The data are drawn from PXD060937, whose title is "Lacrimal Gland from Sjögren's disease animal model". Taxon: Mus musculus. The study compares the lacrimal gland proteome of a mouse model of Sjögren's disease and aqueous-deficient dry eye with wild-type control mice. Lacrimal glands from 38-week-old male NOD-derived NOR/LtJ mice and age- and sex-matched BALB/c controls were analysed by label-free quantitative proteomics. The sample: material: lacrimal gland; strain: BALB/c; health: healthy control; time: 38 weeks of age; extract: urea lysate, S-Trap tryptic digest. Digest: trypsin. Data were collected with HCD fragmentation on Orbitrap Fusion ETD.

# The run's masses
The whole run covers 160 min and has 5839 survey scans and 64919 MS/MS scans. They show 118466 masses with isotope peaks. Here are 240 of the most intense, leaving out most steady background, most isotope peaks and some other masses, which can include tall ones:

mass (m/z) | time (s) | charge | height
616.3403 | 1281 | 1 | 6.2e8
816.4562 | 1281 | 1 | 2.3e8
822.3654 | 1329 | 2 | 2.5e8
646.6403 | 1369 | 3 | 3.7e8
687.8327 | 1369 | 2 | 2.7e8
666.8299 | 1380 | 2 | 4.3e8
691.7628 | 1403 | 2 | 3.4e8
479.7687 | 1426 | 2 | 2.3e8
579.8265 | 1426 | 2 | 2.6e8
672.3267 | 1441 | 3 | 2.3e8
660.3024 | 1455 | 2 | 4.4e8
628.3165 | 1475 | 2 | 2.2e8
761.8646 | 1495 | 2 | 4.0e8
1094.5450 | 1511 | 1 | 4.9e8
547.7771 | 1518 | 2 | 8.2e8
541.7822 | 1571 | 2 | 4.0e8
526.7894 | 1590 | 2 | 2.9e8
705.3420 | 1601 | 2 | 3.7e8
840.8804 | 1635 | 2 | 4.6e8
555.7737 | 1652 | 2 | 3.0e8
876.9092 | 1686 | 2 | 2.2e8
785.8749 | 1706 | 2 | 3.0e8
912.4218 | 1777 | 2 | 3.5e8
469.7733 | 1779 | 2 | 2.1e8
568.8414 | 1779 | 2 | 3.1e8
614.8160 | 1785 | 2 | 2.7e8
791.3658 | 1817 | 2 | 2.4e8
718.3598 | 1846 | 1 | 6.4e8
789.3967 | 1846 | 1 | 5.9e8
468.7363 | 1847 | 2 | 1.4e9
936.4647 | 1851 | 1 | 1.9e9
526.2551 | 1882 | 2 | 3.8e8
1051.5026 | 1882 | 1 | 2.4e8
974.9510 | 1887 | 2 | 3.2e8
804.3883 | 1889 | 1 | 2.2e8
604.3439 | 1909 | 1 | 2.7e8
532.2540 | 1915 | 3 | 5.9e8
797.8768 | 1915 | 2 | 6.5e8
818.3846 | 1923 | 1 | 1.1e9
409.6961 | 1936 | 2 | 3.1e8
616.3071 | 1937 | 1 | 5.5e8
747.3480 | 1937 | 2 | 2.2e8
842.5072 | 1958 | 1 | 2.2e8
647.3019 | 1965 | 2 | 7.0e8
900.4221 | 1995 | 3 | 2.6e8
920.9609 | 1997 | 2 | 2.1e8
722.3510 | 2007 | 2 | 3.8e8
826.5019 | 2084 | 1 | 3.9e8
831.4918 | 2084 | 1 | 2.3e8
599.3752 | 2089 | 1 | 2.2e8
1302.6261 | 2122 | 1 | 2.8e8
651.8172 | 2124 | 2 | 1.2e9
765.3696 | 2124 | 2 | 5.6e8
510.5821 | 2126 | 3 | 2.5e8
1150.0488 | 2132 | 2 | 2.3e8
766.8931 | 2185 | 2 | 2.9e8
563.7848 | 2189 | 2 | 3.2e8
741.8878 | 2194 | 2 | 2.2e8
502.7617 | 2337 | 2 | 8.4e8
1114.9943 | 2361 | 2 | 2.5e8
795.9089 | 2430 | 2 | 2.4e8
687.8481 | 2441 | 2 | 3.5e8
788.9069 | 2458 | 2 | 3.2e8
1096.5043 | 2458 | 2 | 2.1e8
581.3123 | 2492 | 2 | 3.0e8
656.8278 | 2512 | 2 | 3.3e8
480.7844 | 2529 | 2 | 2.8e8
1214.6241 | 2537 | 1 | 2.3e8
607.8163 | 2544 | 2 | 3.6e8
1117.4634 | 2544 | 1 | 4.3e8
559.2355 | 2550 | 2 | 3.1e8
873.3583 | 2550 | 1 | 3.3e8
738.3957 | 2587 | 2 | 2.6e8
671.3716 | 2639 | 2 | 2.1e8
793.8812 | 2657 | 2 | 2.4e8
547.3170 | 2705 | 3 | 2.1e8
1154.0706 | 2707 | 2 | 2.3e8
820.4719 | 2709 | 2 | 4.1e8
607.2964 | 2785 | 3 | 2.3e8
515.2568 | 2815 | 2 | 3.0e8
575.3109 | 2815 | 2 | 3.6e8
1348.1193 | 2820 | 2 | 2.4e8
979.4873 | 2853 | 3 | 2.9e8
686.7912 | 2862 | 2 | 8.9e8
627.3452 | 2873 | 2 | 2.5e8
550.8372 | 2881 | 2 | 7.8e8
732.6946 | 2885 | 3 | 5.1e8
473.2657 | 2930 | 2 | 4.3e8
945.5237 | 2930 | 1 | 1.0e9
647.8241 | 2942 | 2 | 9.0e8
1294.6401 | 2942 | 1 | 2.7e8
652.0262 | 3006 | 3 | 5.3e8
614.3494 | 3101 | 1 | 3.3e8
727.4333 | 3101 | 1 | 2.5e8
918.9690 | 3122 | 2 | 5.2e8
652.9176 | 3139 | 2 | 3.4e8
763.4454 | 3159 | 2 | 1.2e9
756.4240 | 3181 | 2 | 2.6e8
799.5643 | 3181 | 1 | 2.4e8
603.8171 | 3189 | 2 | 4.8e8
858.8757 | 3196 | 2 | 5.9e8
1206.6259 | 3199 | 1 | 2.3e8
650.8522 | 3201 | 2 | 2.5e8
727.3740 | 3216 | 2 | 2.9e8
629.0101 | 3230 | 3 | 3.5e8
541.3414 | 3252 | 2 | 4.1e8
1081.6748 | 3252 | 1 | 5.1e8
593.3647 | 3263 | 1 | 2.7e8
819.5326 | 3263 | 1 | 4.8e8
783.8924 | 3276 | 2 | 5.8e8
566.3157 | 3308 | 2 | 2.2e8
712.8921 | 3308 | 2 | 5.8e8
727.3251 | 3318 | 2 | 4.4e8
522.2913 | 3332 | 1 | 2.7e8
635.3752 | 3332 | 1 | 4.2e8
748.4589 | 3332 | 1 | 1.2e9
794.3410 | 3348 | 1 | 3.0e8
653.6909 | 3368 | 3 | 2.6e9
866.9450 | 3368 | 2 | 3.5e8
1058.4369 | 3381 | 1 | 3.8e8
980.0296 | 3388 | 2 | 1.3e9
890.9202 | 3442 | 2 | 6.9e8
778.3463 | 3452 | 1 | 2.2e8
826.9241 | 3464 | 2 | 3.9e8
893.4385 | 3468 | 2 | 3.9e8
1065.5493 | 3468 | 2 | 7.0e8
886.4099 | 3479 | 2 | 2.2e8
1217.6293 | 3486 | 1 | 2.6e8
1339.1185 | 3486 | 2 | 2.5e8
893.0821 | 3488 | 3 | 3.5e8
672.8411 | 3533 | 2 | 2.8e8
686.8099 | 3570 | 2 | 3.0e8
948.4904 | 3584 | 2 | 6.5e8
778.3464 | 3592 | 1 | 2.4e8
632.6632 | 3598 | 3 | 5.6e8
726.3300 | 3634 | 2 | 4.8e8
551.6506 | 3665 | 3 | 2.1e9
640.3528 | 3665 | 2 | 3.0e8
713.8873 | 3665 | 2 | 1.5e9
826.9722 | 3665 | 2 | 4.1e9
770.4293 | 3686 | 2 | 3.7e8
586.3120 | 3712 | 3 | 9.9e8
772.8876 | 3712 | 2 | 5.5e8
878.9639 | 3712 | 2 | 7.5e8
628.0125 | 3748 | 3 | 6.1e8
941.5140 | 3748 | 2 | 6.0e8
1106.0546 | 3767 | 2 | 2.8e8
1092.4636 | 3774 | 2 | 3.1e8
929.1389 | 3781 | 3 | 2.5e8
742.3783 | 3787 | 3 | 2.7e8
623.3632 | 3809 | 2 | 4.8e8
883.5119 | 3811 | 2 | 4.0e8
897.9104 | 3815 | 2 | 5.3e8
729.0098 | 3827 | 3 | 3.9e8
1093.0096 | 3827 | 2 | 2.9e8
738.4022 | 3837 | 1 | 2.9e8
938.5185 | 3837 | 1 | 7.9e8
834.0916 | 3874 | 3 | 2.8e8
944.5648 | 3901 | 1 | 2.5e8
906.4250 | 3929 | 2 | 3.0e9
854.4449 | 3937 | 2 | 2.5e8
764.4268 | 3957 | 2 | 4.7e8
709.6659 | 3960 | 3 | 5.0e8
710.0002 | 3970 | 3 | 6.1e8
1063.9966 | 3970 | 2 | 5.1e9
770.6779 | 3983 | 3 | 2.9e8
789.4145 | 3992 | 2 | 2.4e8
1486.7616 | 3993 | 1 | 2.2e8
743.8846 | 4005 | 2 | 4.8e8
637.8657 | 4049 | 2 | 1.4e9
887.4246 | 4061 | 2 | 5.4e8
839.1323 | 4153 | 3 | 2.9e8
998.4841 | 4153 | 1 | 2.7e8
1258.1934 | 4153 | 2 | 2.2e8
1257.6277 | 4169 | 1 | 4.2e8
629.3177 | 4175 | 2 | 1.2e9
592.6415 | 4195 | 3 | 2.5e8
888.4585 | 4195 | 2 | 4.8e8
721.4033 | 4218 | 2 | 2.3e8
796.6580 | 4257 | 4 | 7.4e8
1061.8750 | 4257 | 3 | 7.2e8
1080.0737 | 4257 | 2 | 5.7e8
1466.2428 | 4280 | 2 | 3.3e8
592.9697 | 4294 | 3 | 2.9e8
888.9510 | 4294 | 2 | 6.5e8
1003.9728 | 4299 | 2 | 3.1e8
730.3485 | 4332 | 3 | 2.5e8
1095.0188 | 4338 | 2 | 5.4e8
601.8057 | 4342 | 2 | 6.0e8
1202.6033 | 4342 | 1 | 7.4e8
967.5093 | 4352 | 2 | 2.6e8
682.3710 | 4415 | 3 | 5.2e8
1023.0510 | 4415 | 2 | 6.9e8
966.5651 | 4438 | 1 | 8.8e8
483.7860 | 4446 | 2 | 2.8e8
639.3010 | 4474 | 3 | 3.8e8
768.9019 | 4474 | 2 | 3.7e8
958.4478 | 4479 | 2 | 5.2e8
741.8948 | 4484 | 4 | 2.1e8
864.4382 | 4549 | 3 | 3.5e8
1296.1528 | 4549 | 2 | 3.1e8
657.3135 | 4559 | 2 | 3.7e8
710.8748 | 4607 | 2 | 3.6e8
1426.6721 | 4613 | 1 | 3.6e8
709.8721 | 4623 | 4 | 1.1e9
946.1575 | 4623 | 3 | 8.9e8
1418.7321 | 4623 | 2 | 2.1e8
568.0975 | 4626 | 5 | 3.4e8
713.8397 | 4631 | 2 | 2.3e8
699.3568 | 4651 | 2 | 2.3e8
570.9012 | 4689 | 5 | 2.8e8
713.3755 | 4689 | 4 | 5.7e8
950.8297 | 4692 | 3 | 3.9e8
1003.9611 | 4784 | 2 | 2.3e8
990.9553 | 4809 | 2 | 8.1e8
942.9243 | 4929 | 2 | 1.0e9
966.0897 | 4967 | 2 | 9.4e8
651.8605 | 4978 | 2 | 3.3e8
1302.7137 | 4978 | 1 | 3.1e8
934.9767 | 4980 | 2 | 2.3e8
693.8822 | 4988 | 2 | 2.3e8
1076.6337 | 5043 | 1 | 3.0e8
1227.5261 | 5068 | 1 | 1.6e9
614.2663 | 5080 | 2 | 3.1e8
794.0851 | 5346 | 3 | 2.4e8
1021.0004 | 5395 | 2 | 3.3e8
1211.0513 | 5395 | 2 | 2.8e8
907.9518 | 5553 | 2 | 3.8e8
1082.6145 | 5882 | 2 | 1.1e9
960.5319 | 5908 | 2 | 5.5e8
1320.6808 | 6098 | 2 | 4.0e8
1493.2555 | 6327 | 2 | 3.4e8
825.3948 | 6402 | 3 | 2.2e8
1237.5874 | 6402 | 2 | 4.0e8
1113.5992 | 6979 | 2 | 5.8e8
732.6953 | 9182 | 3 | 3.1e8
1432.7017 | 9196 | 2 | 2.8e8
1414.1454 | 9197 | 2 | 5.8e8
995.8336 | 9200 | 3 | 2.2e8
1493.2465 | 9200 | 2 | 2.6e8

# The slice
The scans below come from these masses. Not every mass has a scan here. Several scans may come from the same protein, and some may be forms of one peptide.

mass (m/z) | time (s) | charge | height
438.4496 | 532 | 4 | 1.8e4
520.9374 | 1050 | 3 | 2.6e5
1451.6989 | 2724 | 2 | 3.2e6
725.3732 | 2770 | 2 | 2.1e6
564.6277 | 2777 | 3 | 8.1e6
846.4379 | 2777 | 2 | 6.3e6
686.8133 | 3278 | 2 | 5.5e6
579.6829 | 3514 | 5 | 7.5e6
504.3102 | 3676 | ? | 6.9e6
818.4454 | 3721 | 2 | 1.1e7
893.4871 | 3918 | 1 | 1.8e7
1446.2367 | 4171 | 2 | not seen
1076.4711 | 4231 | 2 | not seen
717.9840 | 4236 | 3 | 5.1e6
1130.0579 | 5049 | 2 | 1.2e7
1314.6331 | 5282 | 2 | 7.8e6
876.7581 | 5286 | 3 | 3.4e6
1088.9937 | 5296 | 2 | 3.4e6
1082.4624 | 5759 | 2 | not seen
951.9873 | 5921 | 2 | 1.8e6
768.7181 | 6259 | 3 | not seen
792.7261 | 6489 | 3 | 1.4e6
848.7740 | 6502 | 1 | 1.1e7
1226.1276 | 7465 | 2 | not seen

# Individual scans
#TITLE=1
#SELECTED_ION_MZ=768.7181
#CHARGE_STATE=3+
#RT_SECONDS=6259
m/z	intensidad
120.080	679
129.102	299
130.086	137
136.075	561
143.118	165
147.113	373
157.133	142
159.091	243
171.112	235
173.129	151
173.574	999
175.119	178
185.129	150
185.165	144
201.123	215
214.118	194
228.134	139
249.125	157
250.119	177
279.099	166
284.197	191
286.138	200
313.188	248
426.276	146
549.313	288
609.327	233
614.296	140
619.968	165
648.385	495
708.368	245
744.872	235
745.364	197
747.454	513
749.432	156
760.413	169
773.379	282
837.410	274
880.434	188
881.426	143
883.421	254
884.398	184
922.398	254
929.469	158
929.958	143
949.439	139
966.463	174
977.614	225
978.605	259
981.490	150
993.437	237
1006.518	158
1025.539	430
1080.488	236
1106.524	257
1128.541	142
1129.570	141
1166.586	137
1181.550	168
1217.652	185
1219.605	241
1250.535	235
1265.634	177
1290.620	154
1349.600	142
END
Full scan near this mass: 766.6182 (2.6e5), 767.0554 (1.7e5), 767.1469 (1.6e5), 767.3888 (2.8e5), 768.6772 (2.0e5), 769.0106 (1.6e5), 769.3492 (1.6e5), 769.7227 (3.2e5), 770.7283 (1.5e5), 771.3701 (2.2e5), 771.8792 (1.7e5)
Leading candidate: GLIAAIC(+45.99)AGPTALLAHEVGFGC(+45.99)K
Est. probability: 0.99
From: Parkinson disease protein 7 homolog (Park7, Q99LX0)
Peak assignments: 120.080 -> imm F; 129.102 -> y1-H2O; 130.086 -> y1-NH3; 143.118 -> a2; 147.113 -> y1; 171.112 -> b2; 284.197 -> b3; 286.138 -> EVG internal; 426.276 -> b5; 744.872 -> y14^2+; 760.413 -> b16^2+; 773.379 -> y15^2+; 922.398 -> y8; 966.463 -> y19-H2O^2+; 993.437 -> y9; 1106.524 -> y10; 1219.605 -> y11; 1290.620 -> y12
Probably co-isolated: GAHGIIVVYDVTDQESFNNVK, charge 3, m/z 769.05; its peaks: 549.313 -> b6; 648.385 -> b7; 708.368 -> y6; 747.454 -> b8; 837.410 -> y7; 1025.539 -> b10; 1181.550 -> y10

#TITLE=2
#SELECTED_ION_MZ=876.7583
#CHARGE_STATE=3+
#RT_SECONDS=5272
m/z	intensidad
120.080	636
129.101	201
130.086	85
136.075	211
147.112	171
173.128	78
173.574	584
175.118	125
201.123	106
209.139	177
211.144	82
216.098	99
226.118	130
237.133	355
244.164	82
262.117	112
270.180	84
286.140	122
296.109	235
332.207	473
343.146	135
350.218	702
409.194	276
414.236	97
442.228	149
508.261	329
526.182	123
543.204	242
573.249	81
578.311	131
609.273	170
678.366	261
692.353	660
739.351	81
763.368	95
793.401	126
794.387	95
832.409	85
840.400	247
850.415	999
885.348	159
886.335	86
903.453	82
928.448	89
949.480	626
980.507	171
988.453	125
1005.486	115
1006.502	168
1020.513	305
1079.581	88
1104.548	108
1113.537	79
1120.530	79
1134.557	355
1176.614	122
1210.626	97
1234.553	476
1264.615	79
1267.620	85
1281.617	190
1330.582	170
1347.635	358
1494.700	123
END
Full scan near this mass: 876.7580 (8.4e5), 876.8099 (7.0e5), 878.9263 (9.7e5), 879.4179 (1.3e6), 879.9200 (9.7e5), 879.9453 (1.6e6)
Leading candidate: HVIPMNPNTDDLFNAVGDGIVLC(+45.99)K
Est. probability: 0.99
From: Plastin-2 (Lcp1, Q61233)
Peak assignments: 120.080 -> imm F; 129.101 -> y1-H2O; 130.086 -> y1-NH3; 147.112 -> y1; 209.139 -> a2; 211.144 -> IP internal; 216.098 -> NT internal; 237.133 -> b2; 262.117 -> FN internal; 270.180 -> GIV internal; 286.140 -> DGI internal; 296.109 -> y2; 332.207 -> b3-H2O; 350.218 -> b3; 409.194 -> y3; 508.261 -> y4; 543.204 -> PNTDD internal; 578.311 -> b5; 609.273 -> b11-NH3^2+; 678.366 -> y6; 692.353 -> b6; 739.351 -> b13-NH3^2+; 793.401 -> y7; 832.409 -> y8-H2O; 840.400 -> b15^2+; 850.415 -> y8; 903.453 -> b8; 949.480 -> y9; 1020.513 -> y10; 1134.557 -> y11; 1234.553 -> b11; 1264.615 -> y12-NH3; 1281.617 -> y12; 1347.635 -> b12; 1494.700 -> b13

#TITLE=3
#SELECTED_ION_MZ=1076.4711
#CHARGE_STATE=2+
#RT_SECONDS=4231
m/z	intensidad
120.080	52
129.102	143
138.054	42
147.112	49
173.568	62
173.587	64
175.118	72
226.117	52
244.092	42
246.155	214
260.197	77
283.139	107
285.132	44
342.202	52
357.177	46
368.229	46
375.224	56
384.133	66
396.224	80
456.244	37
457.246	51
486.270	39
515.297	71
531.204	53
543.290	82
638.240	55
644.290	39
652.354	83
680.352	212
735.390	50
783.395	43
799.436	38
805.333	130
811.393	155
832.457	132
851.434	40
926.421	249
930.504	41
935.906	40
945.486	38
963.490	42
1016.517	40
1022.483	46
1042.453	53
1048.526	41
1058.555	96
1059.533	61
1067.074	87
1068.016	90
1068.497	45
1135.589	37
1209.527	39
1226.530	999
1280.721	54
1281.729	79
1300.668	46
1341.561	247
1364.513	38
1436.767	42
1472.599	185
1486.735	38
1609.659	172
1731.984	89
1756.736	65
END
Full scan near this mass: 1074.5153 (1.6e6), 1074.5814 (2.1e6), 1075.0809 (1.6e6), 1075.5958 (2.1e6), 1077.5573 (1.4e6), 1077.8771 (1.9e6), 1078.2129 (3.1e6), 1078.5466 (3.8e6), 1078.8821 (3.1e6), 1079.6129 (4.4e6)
Leading candidate: GPQLFHMDPSGTFVQC(+45.99)DAR
Est. probability: 0.99
From: Proteasome subunit alpha type-5 (Psma5, Q9Z2U1)
Peak assignments: 120.080 -> imm F; 175.118 -> y1; 226.117 -> PQ internal; 246.155 -> y2; 283.139 -> b3; 285.132 -> FH internal; 368.229 -> a4; 384.133 -> HMD internal; 396.224 -> b4; 486.270 -> PQLF internal; 515.297 -> a5; 531.204 -> FHMD internal; 543.290 -> b5; 638.240 -> y5; 652.354 -> a6; 680.352 -> b6; 783.395 -> a7; 805.333 -> y14^2+; 811.393 -> b7; 926.421 -> b8; 1042.453 -> y9; 1226.530 -> y11; 1341.561 -> y12; 1472.599 -> y13; 1609.659 -> y14; 1756.736 -> y15

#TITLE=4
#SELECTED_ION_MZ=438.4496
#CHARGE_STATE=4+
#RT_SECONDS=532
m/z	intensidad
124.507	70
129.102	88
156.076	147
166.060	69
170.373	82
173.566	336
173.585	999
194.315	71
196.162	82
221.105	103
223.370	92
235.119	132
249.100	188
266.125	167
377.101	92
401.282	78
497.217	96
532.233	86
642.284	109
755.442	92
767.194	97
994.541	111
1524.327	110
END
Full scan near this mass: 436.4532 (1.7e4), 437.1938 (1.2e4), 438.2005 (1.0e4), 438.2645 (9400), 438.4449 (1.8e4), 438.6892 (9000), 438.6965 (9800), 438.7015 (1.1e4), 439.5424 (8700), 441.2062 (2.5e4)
Leading candidate: unknown

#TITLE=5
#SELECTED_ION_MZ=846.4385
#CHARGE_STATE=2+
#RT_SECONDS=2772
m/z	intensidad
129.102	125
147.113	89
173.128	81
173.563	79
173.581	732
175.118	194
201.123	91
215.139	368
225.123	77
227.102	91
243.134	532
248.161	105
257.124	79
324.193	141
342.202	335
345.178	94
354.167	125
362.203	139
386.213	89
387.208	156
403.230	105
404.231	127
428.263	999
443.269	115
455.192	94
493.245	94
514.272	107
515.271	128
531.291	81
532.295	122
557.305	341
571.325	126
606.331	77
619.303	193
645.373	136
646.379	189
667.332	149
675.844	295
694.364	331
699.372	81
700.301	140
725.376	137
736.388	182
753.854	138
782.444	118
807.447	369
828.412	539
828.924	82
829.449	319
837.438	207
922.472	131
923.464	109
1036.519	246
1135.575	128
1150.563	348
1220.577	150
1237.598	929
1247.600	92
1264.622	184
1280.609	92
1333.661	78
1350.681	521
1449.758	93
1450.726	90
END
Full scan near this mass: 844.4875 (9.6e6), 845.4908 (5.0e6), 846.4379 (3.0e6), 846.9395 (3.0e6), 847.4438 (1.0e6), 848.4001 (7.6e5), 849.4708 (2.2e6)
Leading candidate: ELVLSNNDLHEPGVR
Est. probability: 0.99
From: Ribonuclease inhibitor (Rnh1, Q91VI7)
Peak assignments: 173.128 -> LS-CO internal; 175.118 -> y1; 201.123 -> LS internal; 215.139 -> a2; 225.123 -> b2-H2O; 227.102 -> EP internal; 243.134 -> b2; 324.193 -> b3-H2O; 342.202 -> b3; 404.231 -> y7^2+; 428.263 -> y4; 557.305 -> y5; 619.303 -> y11^2+; 667.332 -> y12-NH3^2+; 675.844 -> y12^2+; 694.364 -> y6; 725.376 -> y13^2+; 807.447 -> y7; 837.438 -> p-H2O^2+; 922.472 -> y8; 1036.519 -> y9; 1135.575 -> b10; 1150.563 -> y10; 1220.577 -> y11-NH3; 1237.598 -> y11; 1247.600 -> b11-NH3; 1264.622 -> b11; 1333.661 -> y12-NH3; 1350.681 -> y12; 1449.758 -> y13

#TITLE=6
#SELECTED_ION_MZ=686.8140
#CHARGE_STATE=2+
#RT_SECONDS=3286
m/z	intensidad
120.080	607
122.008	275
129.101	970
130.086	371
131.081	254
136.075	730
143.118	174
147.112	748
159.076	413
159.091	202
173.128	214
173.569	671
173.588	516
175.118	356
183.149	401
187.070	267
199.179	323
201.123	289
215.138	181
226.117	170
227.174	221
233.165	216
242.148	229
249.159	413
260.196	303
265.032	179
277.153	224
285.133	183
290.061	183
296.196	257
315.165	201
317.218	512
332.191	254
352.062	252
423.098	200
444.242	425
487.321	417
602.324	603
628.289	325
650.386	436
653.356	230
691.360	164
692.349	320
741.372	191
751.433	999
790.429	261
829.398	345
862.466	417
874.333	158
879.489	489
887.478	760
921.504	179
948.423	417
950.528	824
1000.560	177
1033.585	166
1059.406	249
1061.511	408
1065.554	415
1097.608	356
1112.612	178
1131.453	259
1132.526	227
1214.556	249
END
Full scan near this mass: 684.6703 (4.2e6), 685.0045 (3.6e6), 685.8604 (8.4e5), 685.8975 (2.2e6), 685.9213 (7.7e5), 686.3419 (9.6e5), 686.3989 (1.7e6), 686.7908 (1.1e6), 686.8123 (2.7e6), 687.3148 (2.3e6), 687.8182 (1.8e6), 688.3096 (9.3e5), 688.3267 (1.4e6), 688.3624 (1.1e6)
Leading candidate: ASC(+45.99)DAQTYGIGLK
Est. probability: 0.99
From: Electron transfer flavoprotein-ubiquinone oxidoreductase, mitochondrial (Etfdh, Q921G7)
Peak assignments: 129.101 -> y1-H2O; 130.086 -> y1-NH3; 131.081 -> a2; 136.075 -> imm Y; 147.112 -> y1; 159.076 -> b2; 260.196 -> y2; 290.061 -> b3-H2O; 317.218 -> y3; 352.062 -> SC(+45.99)D internal; 423.098 -> b4; 487.321 -> y5; 650.386 -> y6; 751.433 -> y7; 862.466 -> y8-NH3; 879.489 -> y8; 950.528 -> y9; 1065.554 -> y10; 1214.556 -> y11

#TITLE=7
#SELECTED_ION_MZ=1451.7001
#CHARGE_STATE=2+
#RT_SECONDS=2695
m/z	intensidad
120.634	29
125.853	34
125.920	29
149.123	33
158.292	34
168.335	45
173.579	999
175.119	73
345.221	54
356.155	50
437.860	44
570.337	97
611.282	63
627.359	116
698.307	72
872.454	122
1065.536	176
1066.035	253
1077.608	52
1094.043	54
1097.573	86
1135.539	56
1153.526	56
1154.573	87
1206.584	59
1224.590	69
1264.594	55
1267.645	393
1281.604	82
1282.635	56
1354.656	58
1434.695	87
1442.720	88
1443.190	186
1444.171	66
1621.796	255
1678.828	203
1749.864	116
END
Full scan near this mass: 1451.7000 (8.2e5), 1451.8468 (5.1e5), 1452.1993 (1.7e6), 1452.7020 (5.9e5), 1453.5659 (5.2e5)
Leading candidate: GPTGSAGTSGPP(+15.99)GLAGPP(+15.99)GSP(+15.99)GPQGSTGPQGIR
Est. probability: 0.35
From: Collagen alpha-2(V) chain (Col5a2, Q3U962), if the peptide is right
Peak assignments: 175.119 -> y1; 345.221 -> y3; 570.337 -> y5; 611.282 -> b8-H2O; 627.359 -> y6; 698.307 -> b9-H2O; 872.454 -> y9; 1065.536 -> y23^2+; 1066.035 -> y23^2+ isotope; 1094.043 -> y24^2+; 1097.573 -> y11; 1135.539 -> b14-H2O; 1154.573 -> y12; 1206.584 -> b15-H2O; 1224.590 -> b15; 1267.645 -> y13; 1281.604 -> b16; 1354.656 -> y14; 1442.720 -> p-H2O^2+; 1443.190 -> p-NH3^2+; 1621.796 -> y17; 1678.828 -> y18; 1749.864 -> y19

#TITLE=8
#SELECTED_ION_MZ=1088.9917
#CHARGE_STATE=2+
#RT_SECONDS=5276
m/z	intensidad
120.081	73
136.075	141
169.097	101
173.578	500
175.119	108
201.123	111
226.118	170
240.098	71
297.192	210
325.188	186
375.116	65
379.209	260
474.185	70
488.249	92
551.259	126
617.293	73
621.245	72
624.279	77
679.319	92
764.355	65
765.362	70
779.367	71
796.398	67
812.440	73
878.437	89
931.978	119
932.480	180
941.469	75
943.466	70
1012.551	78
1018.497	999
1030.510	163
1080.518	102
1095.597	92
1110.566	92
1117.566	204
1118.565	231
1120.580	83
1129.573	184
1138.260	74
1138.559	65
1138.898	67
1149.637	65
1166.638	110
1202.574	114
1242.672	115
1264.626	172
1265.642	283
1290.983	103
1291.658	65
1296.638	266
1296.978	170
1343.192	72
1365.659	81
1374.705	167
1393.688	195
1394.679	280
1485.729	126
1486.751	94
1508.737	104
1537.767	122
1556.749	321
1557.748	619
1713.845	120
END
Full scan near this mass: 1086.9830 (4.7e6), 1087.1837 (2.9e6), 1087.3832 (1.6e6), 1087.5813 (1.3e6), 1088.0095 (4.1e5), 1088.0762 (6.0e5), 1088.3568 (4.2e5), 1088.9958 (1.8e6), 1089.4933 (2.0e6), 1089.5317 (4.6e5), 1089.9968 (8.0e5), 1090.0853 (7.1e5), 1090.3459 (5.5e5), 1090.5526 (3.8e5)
Leading candidate: FC(+45.99)PAGVYEFVPLEQGDGFR
Est. probability: 0.99
From: Electron transfer flavoprotein-ubiquinone oxidoreductase, mitochondrial (Etfdh, Q921G7)
Peak assignments: 120.081 -> imm F; 136.075 -> imm Y; 175.119 -> y1; 226.118 -> PAG internal; 325.188 -> PAGV internal; 375.116 -> C(+45.99)PAG internal; 379.209 -> y3; 488.249 -> PAGVY internal; 551.259 -> y5; 617.293 -> PAGVYE internal; 621.245 -> b6; 679.319 -> y6; 1018.497 -> y9; 1117.566 -> y10; 1118.565 -> y10 isotope; 1264.626 -> y11; 1393.688 -> y12; 1556.749 -> y13

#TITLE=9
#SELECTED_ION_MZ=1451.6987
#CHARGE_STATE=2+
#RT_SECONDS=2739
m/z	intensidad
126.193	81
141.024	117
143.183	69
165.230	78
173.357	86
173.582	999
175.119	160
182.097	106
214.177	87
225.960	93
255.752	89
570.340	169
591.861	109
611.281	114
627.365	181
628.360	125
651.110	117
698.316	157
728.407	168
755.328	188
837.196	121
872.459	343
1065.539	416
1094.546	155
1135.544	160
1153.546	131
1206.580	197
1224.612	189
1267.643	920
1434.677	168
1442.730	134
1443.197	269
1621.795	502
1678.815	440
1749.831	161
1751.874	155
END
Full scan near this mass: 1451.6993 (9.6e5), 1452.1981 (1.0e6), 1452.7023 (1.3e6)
Leading candidate: GPTGSAGTSGPP(+15.99)GLAGPP(+15.99)GSP(+15.99)GPQGSTGPQGIR
Est. probability: 0.30
From: Collagen alpha-2(V) chain (Col5a2, Q3U962), if the peptide is right
Peak assignments: 175.119 -> y1; 570.340 -> y5; 611.281 -> b8-H2O; 627.365 -> y6; 698.316 -> b9-H2O; 728.407 -> y7; 755.328 -> b10-H2O; 872.459 -> y9; 1065.539 -> y23^2+; 1135.544 -> b14-H2O; 1153.546 -> b14; 1206.580 -> b15-H2O; 1267.643 -> y13; 1443.197 -> p-NH3^2+; 1621.795 -> y17; 1678.815 -> y18

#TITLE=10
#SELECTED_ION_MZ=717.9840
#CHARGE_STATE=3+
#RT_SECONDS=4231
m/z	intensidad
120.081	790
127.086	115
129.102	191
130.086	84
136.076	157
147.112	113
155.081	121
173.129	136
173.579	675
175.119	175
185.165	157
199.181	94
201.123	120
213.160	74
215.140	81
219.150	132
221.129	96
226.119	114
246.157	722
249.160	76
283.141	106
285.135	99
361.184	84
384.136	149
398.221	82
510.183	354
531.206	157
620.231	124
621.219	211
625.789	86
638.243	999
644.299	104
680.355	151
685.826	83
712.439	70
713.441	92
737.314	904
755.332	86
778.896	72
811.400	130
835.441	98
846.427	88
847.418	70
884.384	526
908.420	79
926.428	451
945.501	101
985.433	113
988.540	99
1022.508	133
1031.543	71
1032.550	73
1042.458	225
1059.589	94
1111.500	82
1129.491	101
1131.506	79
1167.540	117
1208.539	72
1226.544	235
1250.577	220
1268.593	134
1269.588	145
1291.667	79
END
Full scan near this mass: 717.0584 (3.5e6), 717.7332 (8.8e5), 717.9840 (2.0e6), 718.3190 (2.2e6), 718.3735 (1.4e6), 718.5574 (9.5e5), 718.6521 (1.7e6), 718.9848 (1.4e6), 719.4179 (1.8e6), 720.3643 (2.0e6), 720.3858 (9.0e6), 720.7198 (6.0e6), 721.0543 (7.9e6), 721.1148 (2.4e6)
Same neutral mass as scan 3, at another charge and at about the same time. Recurring here: scan 3's b6, b7, b8, y1, y2, y5, y9 and y11.
Leading candidate: GPQLFHMDPSGTFVQC(+45.99)DAR
Est. probability: 0.99
From: Proteasome subunit alpha type-5 (Psma5, Q9Z2U1)
Peak assignments: 120.081 -> imm F; 127.086 -> a2; 155.081 -> b2; 175.119 -> y1; 226.119 -> PQ internal; 246.157 -> y2; 283.141 -> b3; 285.135 -> FH internal; 361.184 -> y3; 384.136 -> HMD internal; 398.221 -> LFH internal; 510.183 -> y4; 531.206 -> FHMD internal; 620.231 -> y5-H2O; 621.219 -> y5-NH3; 625.789 -> b12-H2O^2+; 638.243 -> y5; 680.355 -> b6; 737.314 -> y6; 811.400 -> b7; 884.384 -> y7; 908.420 -> b8-H2O; 926.428 -> b8; 985.433 -> y8; 1042.458 -> y9; 1129.491 -> y10; 1167.540 -> b11; 1208.539 -> y11-H2O; 1226.544 -> y11; 1250.577 -> b12-H2O; 1268.593 -> b12; 1269.588 -> b12 isotope

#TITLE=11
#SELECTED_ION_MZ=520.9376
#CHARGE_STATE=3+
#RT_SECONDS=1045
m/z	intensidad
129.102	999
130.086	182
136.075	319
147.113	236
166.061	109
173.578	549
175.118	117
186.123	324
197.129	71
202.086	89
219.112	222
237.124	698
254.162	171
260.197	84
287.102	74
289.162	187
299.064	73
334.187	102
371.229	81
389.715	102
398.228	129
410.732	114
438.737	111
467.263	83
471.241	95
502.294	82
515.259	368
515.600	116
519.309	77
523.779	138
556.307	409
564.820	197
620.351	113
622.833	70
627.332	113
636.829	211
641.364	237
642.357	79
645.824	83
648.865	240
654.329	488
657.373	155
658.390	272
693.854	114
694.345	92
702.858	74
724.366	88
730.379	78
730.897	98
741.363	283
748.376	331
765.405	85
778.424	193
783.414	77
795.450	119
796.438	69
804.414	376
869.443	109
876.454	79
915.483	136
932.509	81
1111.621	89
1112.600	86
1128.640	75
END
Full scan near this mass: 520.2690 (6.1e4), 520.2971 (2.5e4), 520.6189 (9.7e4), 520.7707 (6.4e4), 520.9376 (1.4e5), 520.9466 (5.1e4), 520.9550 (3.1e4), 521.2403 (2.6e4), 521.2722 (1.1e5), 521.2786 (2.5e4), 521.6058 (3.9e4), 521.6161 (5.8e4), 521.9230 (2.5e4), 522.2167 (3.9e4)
Leading candidate: PRPQGQRPEPENR
Est. probability: 0.80
From: E3 ubiquitin-protein ligase RNF185 (Rnf185, Q91YT2), if the peptide is right
Peak assignments: 175.118 -> y1; 254.162 -> b2; 289.162 -> y2; 334.187 -> b3-NH3; 410.732 -> b7^2+; 515.259 -> y4; 523.779 -> b9^2+; 636.829 -> b11^2+; 654.329 -> y11^2+; 693.854 -> b12^2+

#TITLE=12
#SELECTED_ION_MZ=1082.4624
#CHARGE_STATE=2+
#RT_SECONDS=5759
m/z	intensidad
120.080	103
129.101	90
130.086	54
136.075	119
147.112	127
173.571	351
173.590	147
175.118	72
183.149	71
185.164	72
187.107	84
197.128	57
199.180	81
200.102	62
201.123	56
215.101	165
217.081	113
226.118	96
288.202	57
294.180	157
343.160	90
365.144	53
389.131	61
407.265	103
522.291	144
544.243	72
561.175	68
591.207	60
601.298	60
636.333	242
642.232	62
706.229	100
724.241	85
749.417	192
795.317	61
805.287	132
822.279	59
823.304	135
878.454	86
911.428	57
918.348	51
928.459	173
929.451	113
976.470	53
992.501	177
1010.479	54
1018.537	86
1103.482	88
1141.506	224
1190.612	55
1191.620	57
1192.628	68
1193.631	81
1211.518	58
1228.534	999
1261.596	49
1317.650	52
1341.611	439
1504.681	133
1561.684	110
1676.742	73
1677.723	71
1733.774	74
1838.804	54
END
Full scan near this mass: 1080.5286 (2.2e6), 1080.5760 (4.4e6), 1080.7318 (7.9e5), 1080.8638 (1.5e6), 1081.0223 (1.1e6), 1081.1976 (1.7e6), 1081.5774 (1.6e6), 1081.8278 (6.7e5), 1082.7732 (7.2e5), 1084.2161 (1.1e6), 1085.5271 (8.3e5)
Leading candidate: VDTDGN(+0.98)GYISC(+45.99)NELNDLFK
Est. probability: 0.95
From: Plastin-2 (Lcp1, Q61233)
Peak assignments: 120.080 -> imm F; 129.101 -> y1-H2O; 130.086 -> y1-NH3; 136.075 -> imm Y; 147.112 -> y1; 187.107 -> a2; 201.123 -> IS internal; 215.101 -> b2; 217.081 -> DT internal; 294.180 -> y2; 343.160 -> LND internal; 389.131 -> DTDG internal; 407.265 -> y3; 522.291 -> y4; 636.333 -> y5; 642.232 -> b7-H2O; 749.417 -> y6; 795.317 -> a8; 805.287 -> b8-H2O; 823.304 -> b8; 878.454 -> y7; 992.501 -> y8; 1141.506 -> y9; 1211.518 -> y10-NH3; 1228.534 -> y10; 1341.611 -> y11; 1504.681 -> y12; 1561.684 -> y13; 1676.742 -> y14; 1733.774 -> y15

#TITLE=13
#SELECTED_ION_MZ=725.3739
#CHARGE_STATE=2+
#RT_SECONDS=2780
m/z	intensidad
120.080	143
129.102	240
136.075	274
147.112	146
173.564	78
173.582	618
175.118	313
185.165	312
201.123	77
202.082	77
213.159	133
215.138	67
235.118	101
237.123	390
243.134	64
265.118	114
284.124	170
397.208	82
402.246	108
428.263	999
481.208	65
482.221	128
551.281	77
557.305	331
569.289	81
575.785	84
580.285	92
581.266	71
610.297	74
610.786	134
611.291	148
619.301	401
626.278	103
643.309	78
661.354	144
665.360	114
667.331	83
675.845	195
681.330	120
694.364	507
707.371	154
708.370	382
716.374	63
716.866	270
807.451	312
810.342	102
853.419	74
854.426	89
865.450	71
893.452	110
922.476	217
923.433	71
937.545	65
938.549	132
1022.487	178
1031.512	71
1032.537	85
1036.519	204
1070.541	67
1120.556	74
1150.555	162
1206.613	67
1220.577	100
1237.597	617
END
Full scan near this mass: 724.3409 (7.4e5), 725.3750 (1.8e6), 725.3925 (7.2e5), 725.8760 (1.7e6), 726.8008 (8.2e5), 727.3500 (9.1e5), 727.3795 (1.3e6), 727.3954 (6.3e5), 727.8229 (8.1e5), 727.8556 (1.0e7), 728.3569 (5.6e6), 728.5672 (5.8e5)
Against scan 5, this peptide measures about 242.13 Da lighter. The peaks in common include scan 5's y6, y7, y8, y9, y10, y11, y11^2+ and y12^2+. Shifted by that mass: that scan's b10 to 893.452 (b8 here), b11 to 1022.487 (b9 here).
Leading candidate: VLSNNDLHEPGVR
Est. probability: 0.99
From: Ribonuclease inhibitor (Rnh1, Q91VI7)
Peak assignments: 175.118 -> y1; 185.165 -> a2; 201.123 -> LS internal; 202.082 -> SN internal; 213.159 -> b2; 284.124 -> EPG internal; 397.208 -> b4-NH3; 428.263 -> y4; 557.305 -> y5; 575.785 -> y10^2+; 610.297 -> y11-H2O^2+; 610.786 -> y11-NH3^2+; 611.291 -> y11-NH3^2+ isotope; 619.301 -> y11^2+; 626.278 -> b6-NH3; 643.309 -> b6; 667.331 -> y12-NH3^2+; 675.845 -> y12^2+; 694.364 -> y6; 716.374 -> p-H2O^2+; 716.866 -> p-NH3^2+; 807.451 -> y7; 865.450 -> a8; 893.452 -> b8; 922.476 -> y8; 1022.487 -> b9; 1036.519 -> y9; 1150.555 -> y10; 1220.577 -> y11-NH3; 1237.597 -> y11

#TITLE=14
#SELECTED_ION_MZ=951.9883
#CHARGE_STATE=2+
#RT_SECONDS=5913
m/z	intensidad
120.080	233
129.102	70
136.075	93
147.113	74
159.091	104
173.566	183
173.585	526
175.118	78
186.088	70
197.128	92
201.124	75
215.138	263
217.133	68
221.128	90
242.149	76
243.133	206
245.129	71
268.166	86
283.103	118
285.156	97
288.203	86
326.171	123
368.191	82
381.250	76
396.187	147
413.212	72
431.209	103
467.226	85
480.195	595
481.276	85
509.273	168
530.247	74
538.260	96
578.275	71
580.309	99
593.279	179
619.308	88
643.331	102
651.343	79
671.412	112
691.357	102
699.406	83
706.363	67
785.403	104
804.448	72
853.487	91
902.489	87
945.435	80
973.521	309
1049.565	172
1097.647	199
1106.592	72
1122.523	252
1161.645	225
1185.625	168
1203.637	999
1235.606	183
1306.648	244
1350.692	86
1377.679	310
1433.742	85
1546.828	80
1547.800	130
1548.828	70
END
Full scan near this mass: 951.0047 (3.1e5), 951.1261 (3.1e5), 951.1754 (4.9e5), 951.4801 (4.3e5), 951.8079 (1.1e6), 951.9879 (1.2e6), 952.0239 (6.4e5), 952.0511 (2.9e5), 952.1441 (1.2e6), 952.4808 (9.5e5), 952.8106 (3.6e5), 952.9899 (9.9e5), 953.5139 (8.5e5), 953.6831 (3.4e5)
Leading candidate: LGNAGIAALC(+45.99)PGLLLPSC(+45.99)K
Est. probability: 0.99
From: Ribonuclease inhibitor (Rnh1, Q91VI7)
Peak assignments: 129.102 -> y1-H2O; 147.113 -> y1; 242.149 -> AGI internal; 268.166 -> PGL internal; 285.156 -> b3; 381.250 -> PGLL internal; 396.187 -> b5-NH3; 413.212 -> b5; 480.195 -> y4; 509.273 -> b6-NH3; 580.309 -> b7-NH3; 593.279 -> y5; 651.343 -> b8-NH3; 706.363 -> y6; 973.521 -> y9; 1122.523 -> y10; 1235.606 -> y11; 1306.648 -> y12; 1377.679 -> y13; 1547.800 -> y15

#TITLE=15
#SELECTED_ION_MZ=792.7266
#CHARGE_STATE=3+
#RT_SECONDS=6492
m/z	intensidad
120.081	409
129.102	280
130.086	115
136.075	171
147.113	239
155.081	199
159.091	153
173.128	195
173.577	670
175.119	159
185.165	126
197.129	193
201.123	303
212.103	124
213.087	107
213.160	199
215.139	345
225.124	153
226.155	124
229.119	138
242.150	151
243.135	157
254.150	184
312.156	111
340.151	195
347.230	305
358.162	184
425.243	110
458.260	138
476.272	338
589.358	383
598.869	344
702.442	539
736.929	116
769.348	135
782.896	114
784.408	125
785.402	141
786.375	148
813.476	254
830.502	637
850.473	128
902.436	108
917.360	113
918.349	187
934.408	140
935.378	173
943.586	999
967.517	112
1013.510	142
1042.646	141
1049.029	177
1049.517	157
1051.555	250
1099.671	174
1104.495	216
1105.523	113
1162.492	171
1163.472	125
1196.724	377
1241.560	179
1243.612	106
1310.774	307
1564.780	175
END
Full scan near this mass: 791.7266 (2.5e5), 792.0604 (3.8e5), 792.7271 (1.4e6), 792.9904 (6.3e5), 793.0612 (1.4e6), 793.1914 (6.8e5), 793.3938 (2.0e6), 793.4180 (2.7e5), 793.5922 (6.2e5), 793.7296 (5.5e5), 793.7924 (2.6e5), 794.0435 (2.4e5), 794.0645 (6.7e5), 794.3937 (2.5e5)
Leading candidate: ELDLSNNC(+45.99)MGGPGVLQLLESLK
Est. probability: 0.99
From: Ribonuclease inhibitor (Rnh1, Q91VI7)
Peak assignments: 129.102 -> y1-H2O; 130.086 -> y1-NH3; 147.113 -> y1; 155.081 -> GP internal; 173.128 -> LS-CO internal; 185.165 -> VL-CO internal; 201.123 -> LS internal; 212.103 -> GGP internal; 213.160 -> VL internal; 215.139 -> a2; 225.124 -> b2-H2O; 229.119 -> LD internal; 242.150 -> LQ internal; 243.135 -> b2; 254.150 -> PGV internal; 340.151 -> b3-H2O; 347.230 -> y3; 358.162 -> b3; 458.260 -> y4-H2O; 476.272 -> y4; 589.358 -> y5; 598.869 -> y11^2+; 702.442 -> y6; 813.476 -> y7-NH3; 830.502 -> y7; 917.360 -> b8-H2O; 943.586 -> y8; 1042.646 -> y9; 1099.671 -> y10; 1196.724 -> y11; 1310.774 -> y13

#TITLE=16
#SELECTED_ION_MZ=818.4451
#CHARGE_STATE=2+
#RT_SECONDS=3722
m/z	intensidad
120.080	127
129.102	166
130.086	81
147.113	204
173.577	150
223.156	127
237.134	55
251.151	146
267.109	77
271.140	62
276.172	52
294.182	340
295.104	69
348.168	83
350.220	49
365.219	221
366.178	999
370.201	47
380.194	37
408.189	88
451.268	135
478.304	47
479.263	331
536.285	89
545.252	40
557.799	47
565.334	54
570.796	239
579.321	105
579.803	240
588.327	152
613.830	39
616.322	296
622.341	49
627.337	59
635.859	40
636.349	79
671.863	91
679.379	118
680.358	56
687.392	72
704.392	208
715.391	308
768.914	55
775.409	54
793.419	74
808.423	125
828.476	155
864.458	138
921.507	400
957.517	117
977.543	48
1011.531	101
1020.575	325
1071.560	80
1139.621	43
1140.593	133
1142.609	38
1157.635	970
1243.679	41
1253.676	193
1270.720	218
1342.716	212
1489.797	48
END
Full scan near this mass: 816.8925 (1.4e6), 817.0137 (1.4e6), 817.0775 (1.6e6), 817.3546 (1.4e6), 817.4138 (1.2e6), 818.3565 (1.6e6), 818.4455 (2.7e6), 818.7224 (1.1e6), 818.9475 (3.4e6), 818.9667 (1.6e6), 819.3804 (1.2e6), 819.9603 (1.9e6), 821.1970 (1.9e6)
Leading candidate: HVKNGGSIPKSDQLR
Est. probability: 0.45
From: CGG triplet repeat-binding protein 1 (Cggbp1, Q8BHG9), if the peptide is right
Peak assignments: 237.134 -> b2; 479.263 -> b4; 536.285 -> b5; 570.796 -> y11-NH3^2+; 579.321 -> y11^2+; 627.337 -> y12-H2O^2+; 636.349 -> y12^2+; 680.358 -> b7; 775.409 -> b8-H2O; 793.419 -> b8; 1139.621 -> y11-H2O; 1140.593 -> y11-NH3; 1157.635 -> y11; 1253.676 -> y12-H2O

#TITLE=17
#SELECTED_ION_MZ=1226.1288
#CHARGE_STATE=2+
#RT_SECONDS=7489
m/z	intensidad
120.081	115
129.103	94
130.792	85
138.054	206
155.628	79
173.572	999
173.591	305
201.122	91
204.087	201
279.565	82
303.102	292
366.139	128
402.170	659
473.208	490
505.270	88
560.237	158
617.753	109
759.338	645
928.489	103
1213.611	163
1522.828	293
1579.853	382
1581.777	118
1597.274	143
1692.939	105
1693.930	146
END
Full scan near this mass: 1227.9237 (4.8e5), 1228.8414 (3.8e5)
Leading candidate: (+42.01)-MEVASQALGPLVTELYDVQAFK
Est. probability: 0.90
From: Uridine 5'-monophosphate synthase (Umps, P13439)
Peak assignments: 120.081 -> imm F; 129.103 -> y1-H2O; 201.122 -> VT internal; 303.102 -> b2; 402.170 -> b3; 473.208 -> b4; 560.237 -> b5; 759.338 -> b7; 1213.611 -> y10; 1522.828 -> y13; 1579.853 -> y14; 1692.939 -> y15; 1693.930 -> y15 isotope

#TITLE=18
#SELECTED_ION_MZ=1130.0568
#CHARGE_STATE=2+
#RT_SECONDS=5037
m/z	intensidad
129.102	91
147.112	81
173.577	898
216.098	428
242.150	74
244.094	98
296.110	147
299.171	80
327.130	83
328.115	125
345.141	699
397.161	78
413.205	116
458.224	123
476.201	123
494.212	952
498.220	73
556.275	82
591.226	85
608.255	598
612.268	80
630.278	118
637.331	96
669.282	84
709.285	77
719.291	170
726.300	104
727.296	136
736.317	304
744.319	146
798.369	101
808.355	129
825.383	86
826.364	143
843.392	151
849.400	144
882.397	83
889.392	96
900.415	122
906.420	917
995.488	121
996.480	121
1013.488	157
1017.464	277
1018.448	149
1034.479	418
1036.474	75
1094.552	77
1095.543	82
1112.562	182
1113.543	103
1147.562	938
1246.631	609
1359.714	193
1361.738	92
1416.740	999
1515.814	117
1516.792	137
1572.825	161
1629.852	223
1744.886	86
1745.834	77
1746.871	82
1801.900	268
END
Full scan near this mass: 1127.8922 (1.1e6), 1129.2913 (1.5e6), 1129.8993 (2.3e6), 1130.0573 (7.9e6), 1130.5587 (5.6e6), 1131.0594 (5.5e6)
Leading candidate: TNELGDGGVGLVLQGLQNPTC(+45.99)K
Est. probability: 0.99
From: Ribonuclease inhibitor (Rnh1, Q91VI7)
Peak assignments: 129.102 -> y1-H2O; 147.112 -> y1; 216.098 -> b2; 242.150 -> LQ internal; 244.094 -> NE internal; 296.110 -> y2; 299.171 -> LQG internal; 327.130 -> b3-H2O; 328.115 -> b3-NH3; 345.141 -> b3; 397.161 -> y3; 458.224 -> b4; 476.201 -> y4-H2O; 494.212 -> y4; 498.220 -> b5-NH3; 591.226 -> y5-NH3; 608.255 -> y5; 612.268 -> b6-H2O; 630.278 -> b6; 669.282 -> b7-H2O; 719.291 -> y6-NH3; 726.300 -> b8-H2O; 727.296 -> b8-NH3; 736.317 -> y6; 744.319 -> b8; 825.383 -> b9-H2O; 826.364 -> b9-NH3; 843.392 -> b9; 849.400 -> y7; 882.397 -> b10-H2O; 889.392 -> y8-NH3; 900.415 -> b10; 906.420 -> y8; 995.488 -> b11-H2O; 996.480 -> b11-NH3; 1013.488 -> b11; 1017.464 -> y9-NH3; 1034.479 -> y9; 1094.552 -> b12-H2O; 1095.543 -> b12-NH3; 1112.562 -> b12; 1147.562 -> y10; 1246.631 -> y11; 1359.714 -> y12; 1416.740 -> y13; 1515.814 -> y14; 1572.825 -> y15; 1629.852 -> y16; 1744.886 -> y17; 1801.900 -> y18

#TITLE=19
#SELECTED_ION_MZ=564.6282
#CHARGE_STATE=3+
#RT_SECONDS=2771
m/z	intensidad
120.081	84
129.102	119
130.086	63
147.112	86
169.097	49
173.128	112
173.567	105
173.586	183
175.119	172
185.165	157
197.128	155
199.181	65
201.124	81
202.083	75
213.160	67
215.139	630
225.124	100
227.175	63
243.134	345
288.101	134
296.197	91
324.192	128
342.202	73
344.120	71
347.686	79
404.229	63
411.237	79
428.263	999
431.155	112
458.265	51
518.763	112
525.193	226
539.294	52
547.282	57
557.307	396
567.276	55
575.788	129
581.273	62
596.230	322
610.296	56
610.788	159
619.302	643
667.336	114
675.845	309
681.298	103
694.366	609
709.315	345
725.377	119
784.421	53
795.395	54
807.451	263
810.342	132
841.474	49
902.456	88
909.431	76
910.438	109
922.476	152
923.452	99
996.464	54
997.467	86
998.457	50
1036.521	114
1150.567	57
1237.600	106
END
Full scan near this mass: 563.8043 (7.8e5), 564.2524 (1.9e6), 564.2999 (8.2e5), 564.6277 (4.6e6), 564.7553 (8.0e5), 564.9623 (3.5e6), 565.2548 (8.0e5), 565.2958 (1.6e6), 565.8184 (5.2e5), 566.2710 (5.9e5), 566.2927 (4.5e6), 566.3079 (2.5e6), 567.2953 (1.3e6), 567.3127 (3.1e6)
Same neutral mass as scan 5, at another charge and at about the same time. Recurring here: scan 5's y7^2+, y8, y9, y10, y11, y11^2+, y12^2+ and y13^2+.
Leading candidate: ELVLSNNDLHEPGVR
Est. probability: 0.99
From: Ribonuclease inhibitor (Rnh1, Q91VI7)
Peak assignments: 173.128 -> LS-CO internal; 175.119 -> y1; 185.165 -> LV-CO internal; 201.124 -> LS internal; 202.083 -> SN internal; 213.160 -> LV internal; 215.139 -> a2; 225.124 -> b2-H2O; 243.134 -> b2; 324.192 -> b3-H2O; 342.202 -> b3; 344.120 -> NND internal; 347.686 -> y6^2+; 404.229 -> y7^2+; 411.237 -> y4-NH3; 428.263 -> y4; 431.155 -> SNND internal; 518.763 -> y9^2+; 539.294 -> y5-H2O; 557.307 -> y5; 567.276 -> y10-NH3^2+; 575.788 -> y10^2+; 610.296 -> y11-H2O^2+; 610.788 -> y11-NH3^2+; 619.302 -> y11^2+; 667.336 -> y12-NH3^2+; 675.845 -> y12^2+; 694.366 -> y6; 725.377 -> y13^2+; 807.451 -> y7; 922.476 -> y8; 1036.521 -> y9; 1150.567 -> y10; 1237.600 -> y11

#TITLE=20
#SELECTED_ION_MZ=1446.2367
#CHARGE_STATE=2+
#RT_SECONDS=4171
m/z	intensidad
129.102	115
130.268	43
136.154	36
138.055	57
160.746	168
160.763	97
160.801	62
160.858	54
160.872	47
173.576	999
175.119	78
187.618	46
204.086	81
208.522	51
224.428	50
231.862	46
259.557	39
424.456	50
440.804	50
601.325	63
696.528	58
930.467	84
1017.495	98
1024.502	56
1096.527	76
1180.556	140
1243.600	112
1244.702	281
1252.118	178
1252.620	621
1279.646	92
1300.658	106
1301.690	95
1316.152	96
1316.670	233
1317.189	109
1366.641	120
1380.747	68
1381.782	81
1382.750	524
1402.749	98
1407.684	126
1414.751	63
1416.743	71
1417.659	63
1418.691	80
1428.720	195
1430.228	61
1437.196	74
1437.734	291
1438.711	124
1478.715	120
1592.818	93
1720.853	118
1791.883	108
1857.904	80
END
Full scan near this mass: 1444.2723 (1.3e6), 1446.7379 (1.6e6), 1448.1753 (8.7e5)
Leading candidate: FIKPLSNAYHELAQVYSTNNPSELR
Est. probability: 0.99
From: COP9 signalosome complex subunit 3 (Cops3, O88543)
Peak assignments: 175.119 -> y1; 601.325 -> y5; 930.467 -> y8; 1017.495 -> y9; 1180.556 -> y10; 1243.600 -> y22-NH3^2+; 1252.118 -> y22^2+; 1279.646 -> y11; 1300.658 -> b11; 1316.152 -> y23^2+; 1407.684 -> y12; 1437.734 -> p-NH3^2+; 1478.715 -> y13; 1720.853 -> y15; 1857.904 -> y16

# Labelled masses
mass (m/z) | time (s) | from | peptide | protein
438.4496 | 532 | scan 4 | unlabelled | -
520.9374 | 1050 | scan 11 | PRPQGQRPEPENR (uncertain) | Rnf185, if the peptide is right
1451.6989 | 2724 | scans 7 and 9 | GPTGSAGTSGPP(+15.99)GLAGPP(+15.99)GSP(+15.99)GPQGSTGPQGIR (only a guess) | Col5a2, if the peptide is right
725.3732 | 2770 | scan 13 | VLSNNDLHEPGVR | Rnh1
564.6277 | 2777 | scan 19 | ELVLSNNDLHEPGVR | Rnh1
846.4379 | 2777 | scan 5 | ELVLSNNDLHEPGVR | Rnh1
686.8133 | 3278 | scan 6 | ASC(+45.99)DAQTYGIGLK | Etfdh
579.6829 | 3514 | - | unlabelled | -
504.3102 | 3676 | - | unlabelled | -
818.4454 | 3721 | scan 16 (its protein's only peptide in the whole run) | HVKNGGSIPKSDQLR (only a guess) | Cggbp1, if the peptide is right (rests on one peptide)
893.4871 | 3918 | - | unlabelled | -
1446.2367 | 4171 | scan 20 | FIKPLSNAYHELAQVYSTNNPSELR | Cops3
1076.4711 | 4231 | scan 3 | GPQLFHMDPSGTFVQC(+45.99)DAR | Psma5
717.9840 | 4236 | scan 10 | GPQLFHMDPSGTFVQC(+45.99)DAR | Psma5
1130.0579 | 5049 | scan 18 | TNELGDGGVGLVLQGLQNPTC(+45.99)K | Rnh1
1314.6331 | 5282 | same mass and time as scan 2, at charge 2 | HVIPMNPNTDDLFNAVGDGIVLC(+45.99)K | Lcp1
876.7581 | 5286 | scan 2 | HVIPMNPNTDDLFNAVGDGIVLC(+45.99)K | Lcp1
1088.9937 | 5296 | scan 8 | FC(+45.99)PAGVYEFVPLEQGDGFR | Etfdh
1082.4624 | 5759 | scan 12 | VDTDGN(+0.98)GYISC(+45.99)NELNDLFK | Lcp1
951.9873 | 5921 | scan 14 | LGNAGIAALC(+45.99)PGLLLPSC(+45.99)K | Rnh1
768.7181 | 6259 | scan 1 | GLIAAIC(+45.99)AGPTALLAHEVGFGC(+45.99)K | Park7
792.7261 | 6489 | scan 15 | ELDLSNNC(+45.99)MGGPGVLQLLESLK | Rnh1
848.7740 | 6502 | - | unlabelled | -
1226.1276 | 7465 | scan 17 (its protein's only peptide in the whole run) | (+42.01)-MEVASQALGPLVTELYDVQAFK | Umps (rests on one peptide)

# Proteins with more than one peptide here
- Scans 2 and 12: 2 peptides of Plastin-2 (Lcp1, Q61233). These scans cover residues 21-39 and 142-165 of its 627 residues.
- Scans 5, 13, 14, 15, 18 and 19: 5 peptides of Ribonuclease inhibitor (Rnh1, Q91VI7). These scans cover residues 60-81, 169-183, 234-252 and 397-418 of its 456 residues.
- Scans 6 and 8: 2 peptides of Electron transfer flavoprotein-ubiquinone oxidoreductase, mitochondrial (Etfdh, Q921G7). These scans cover residues 263-275 and 559-577 of its 616 residues.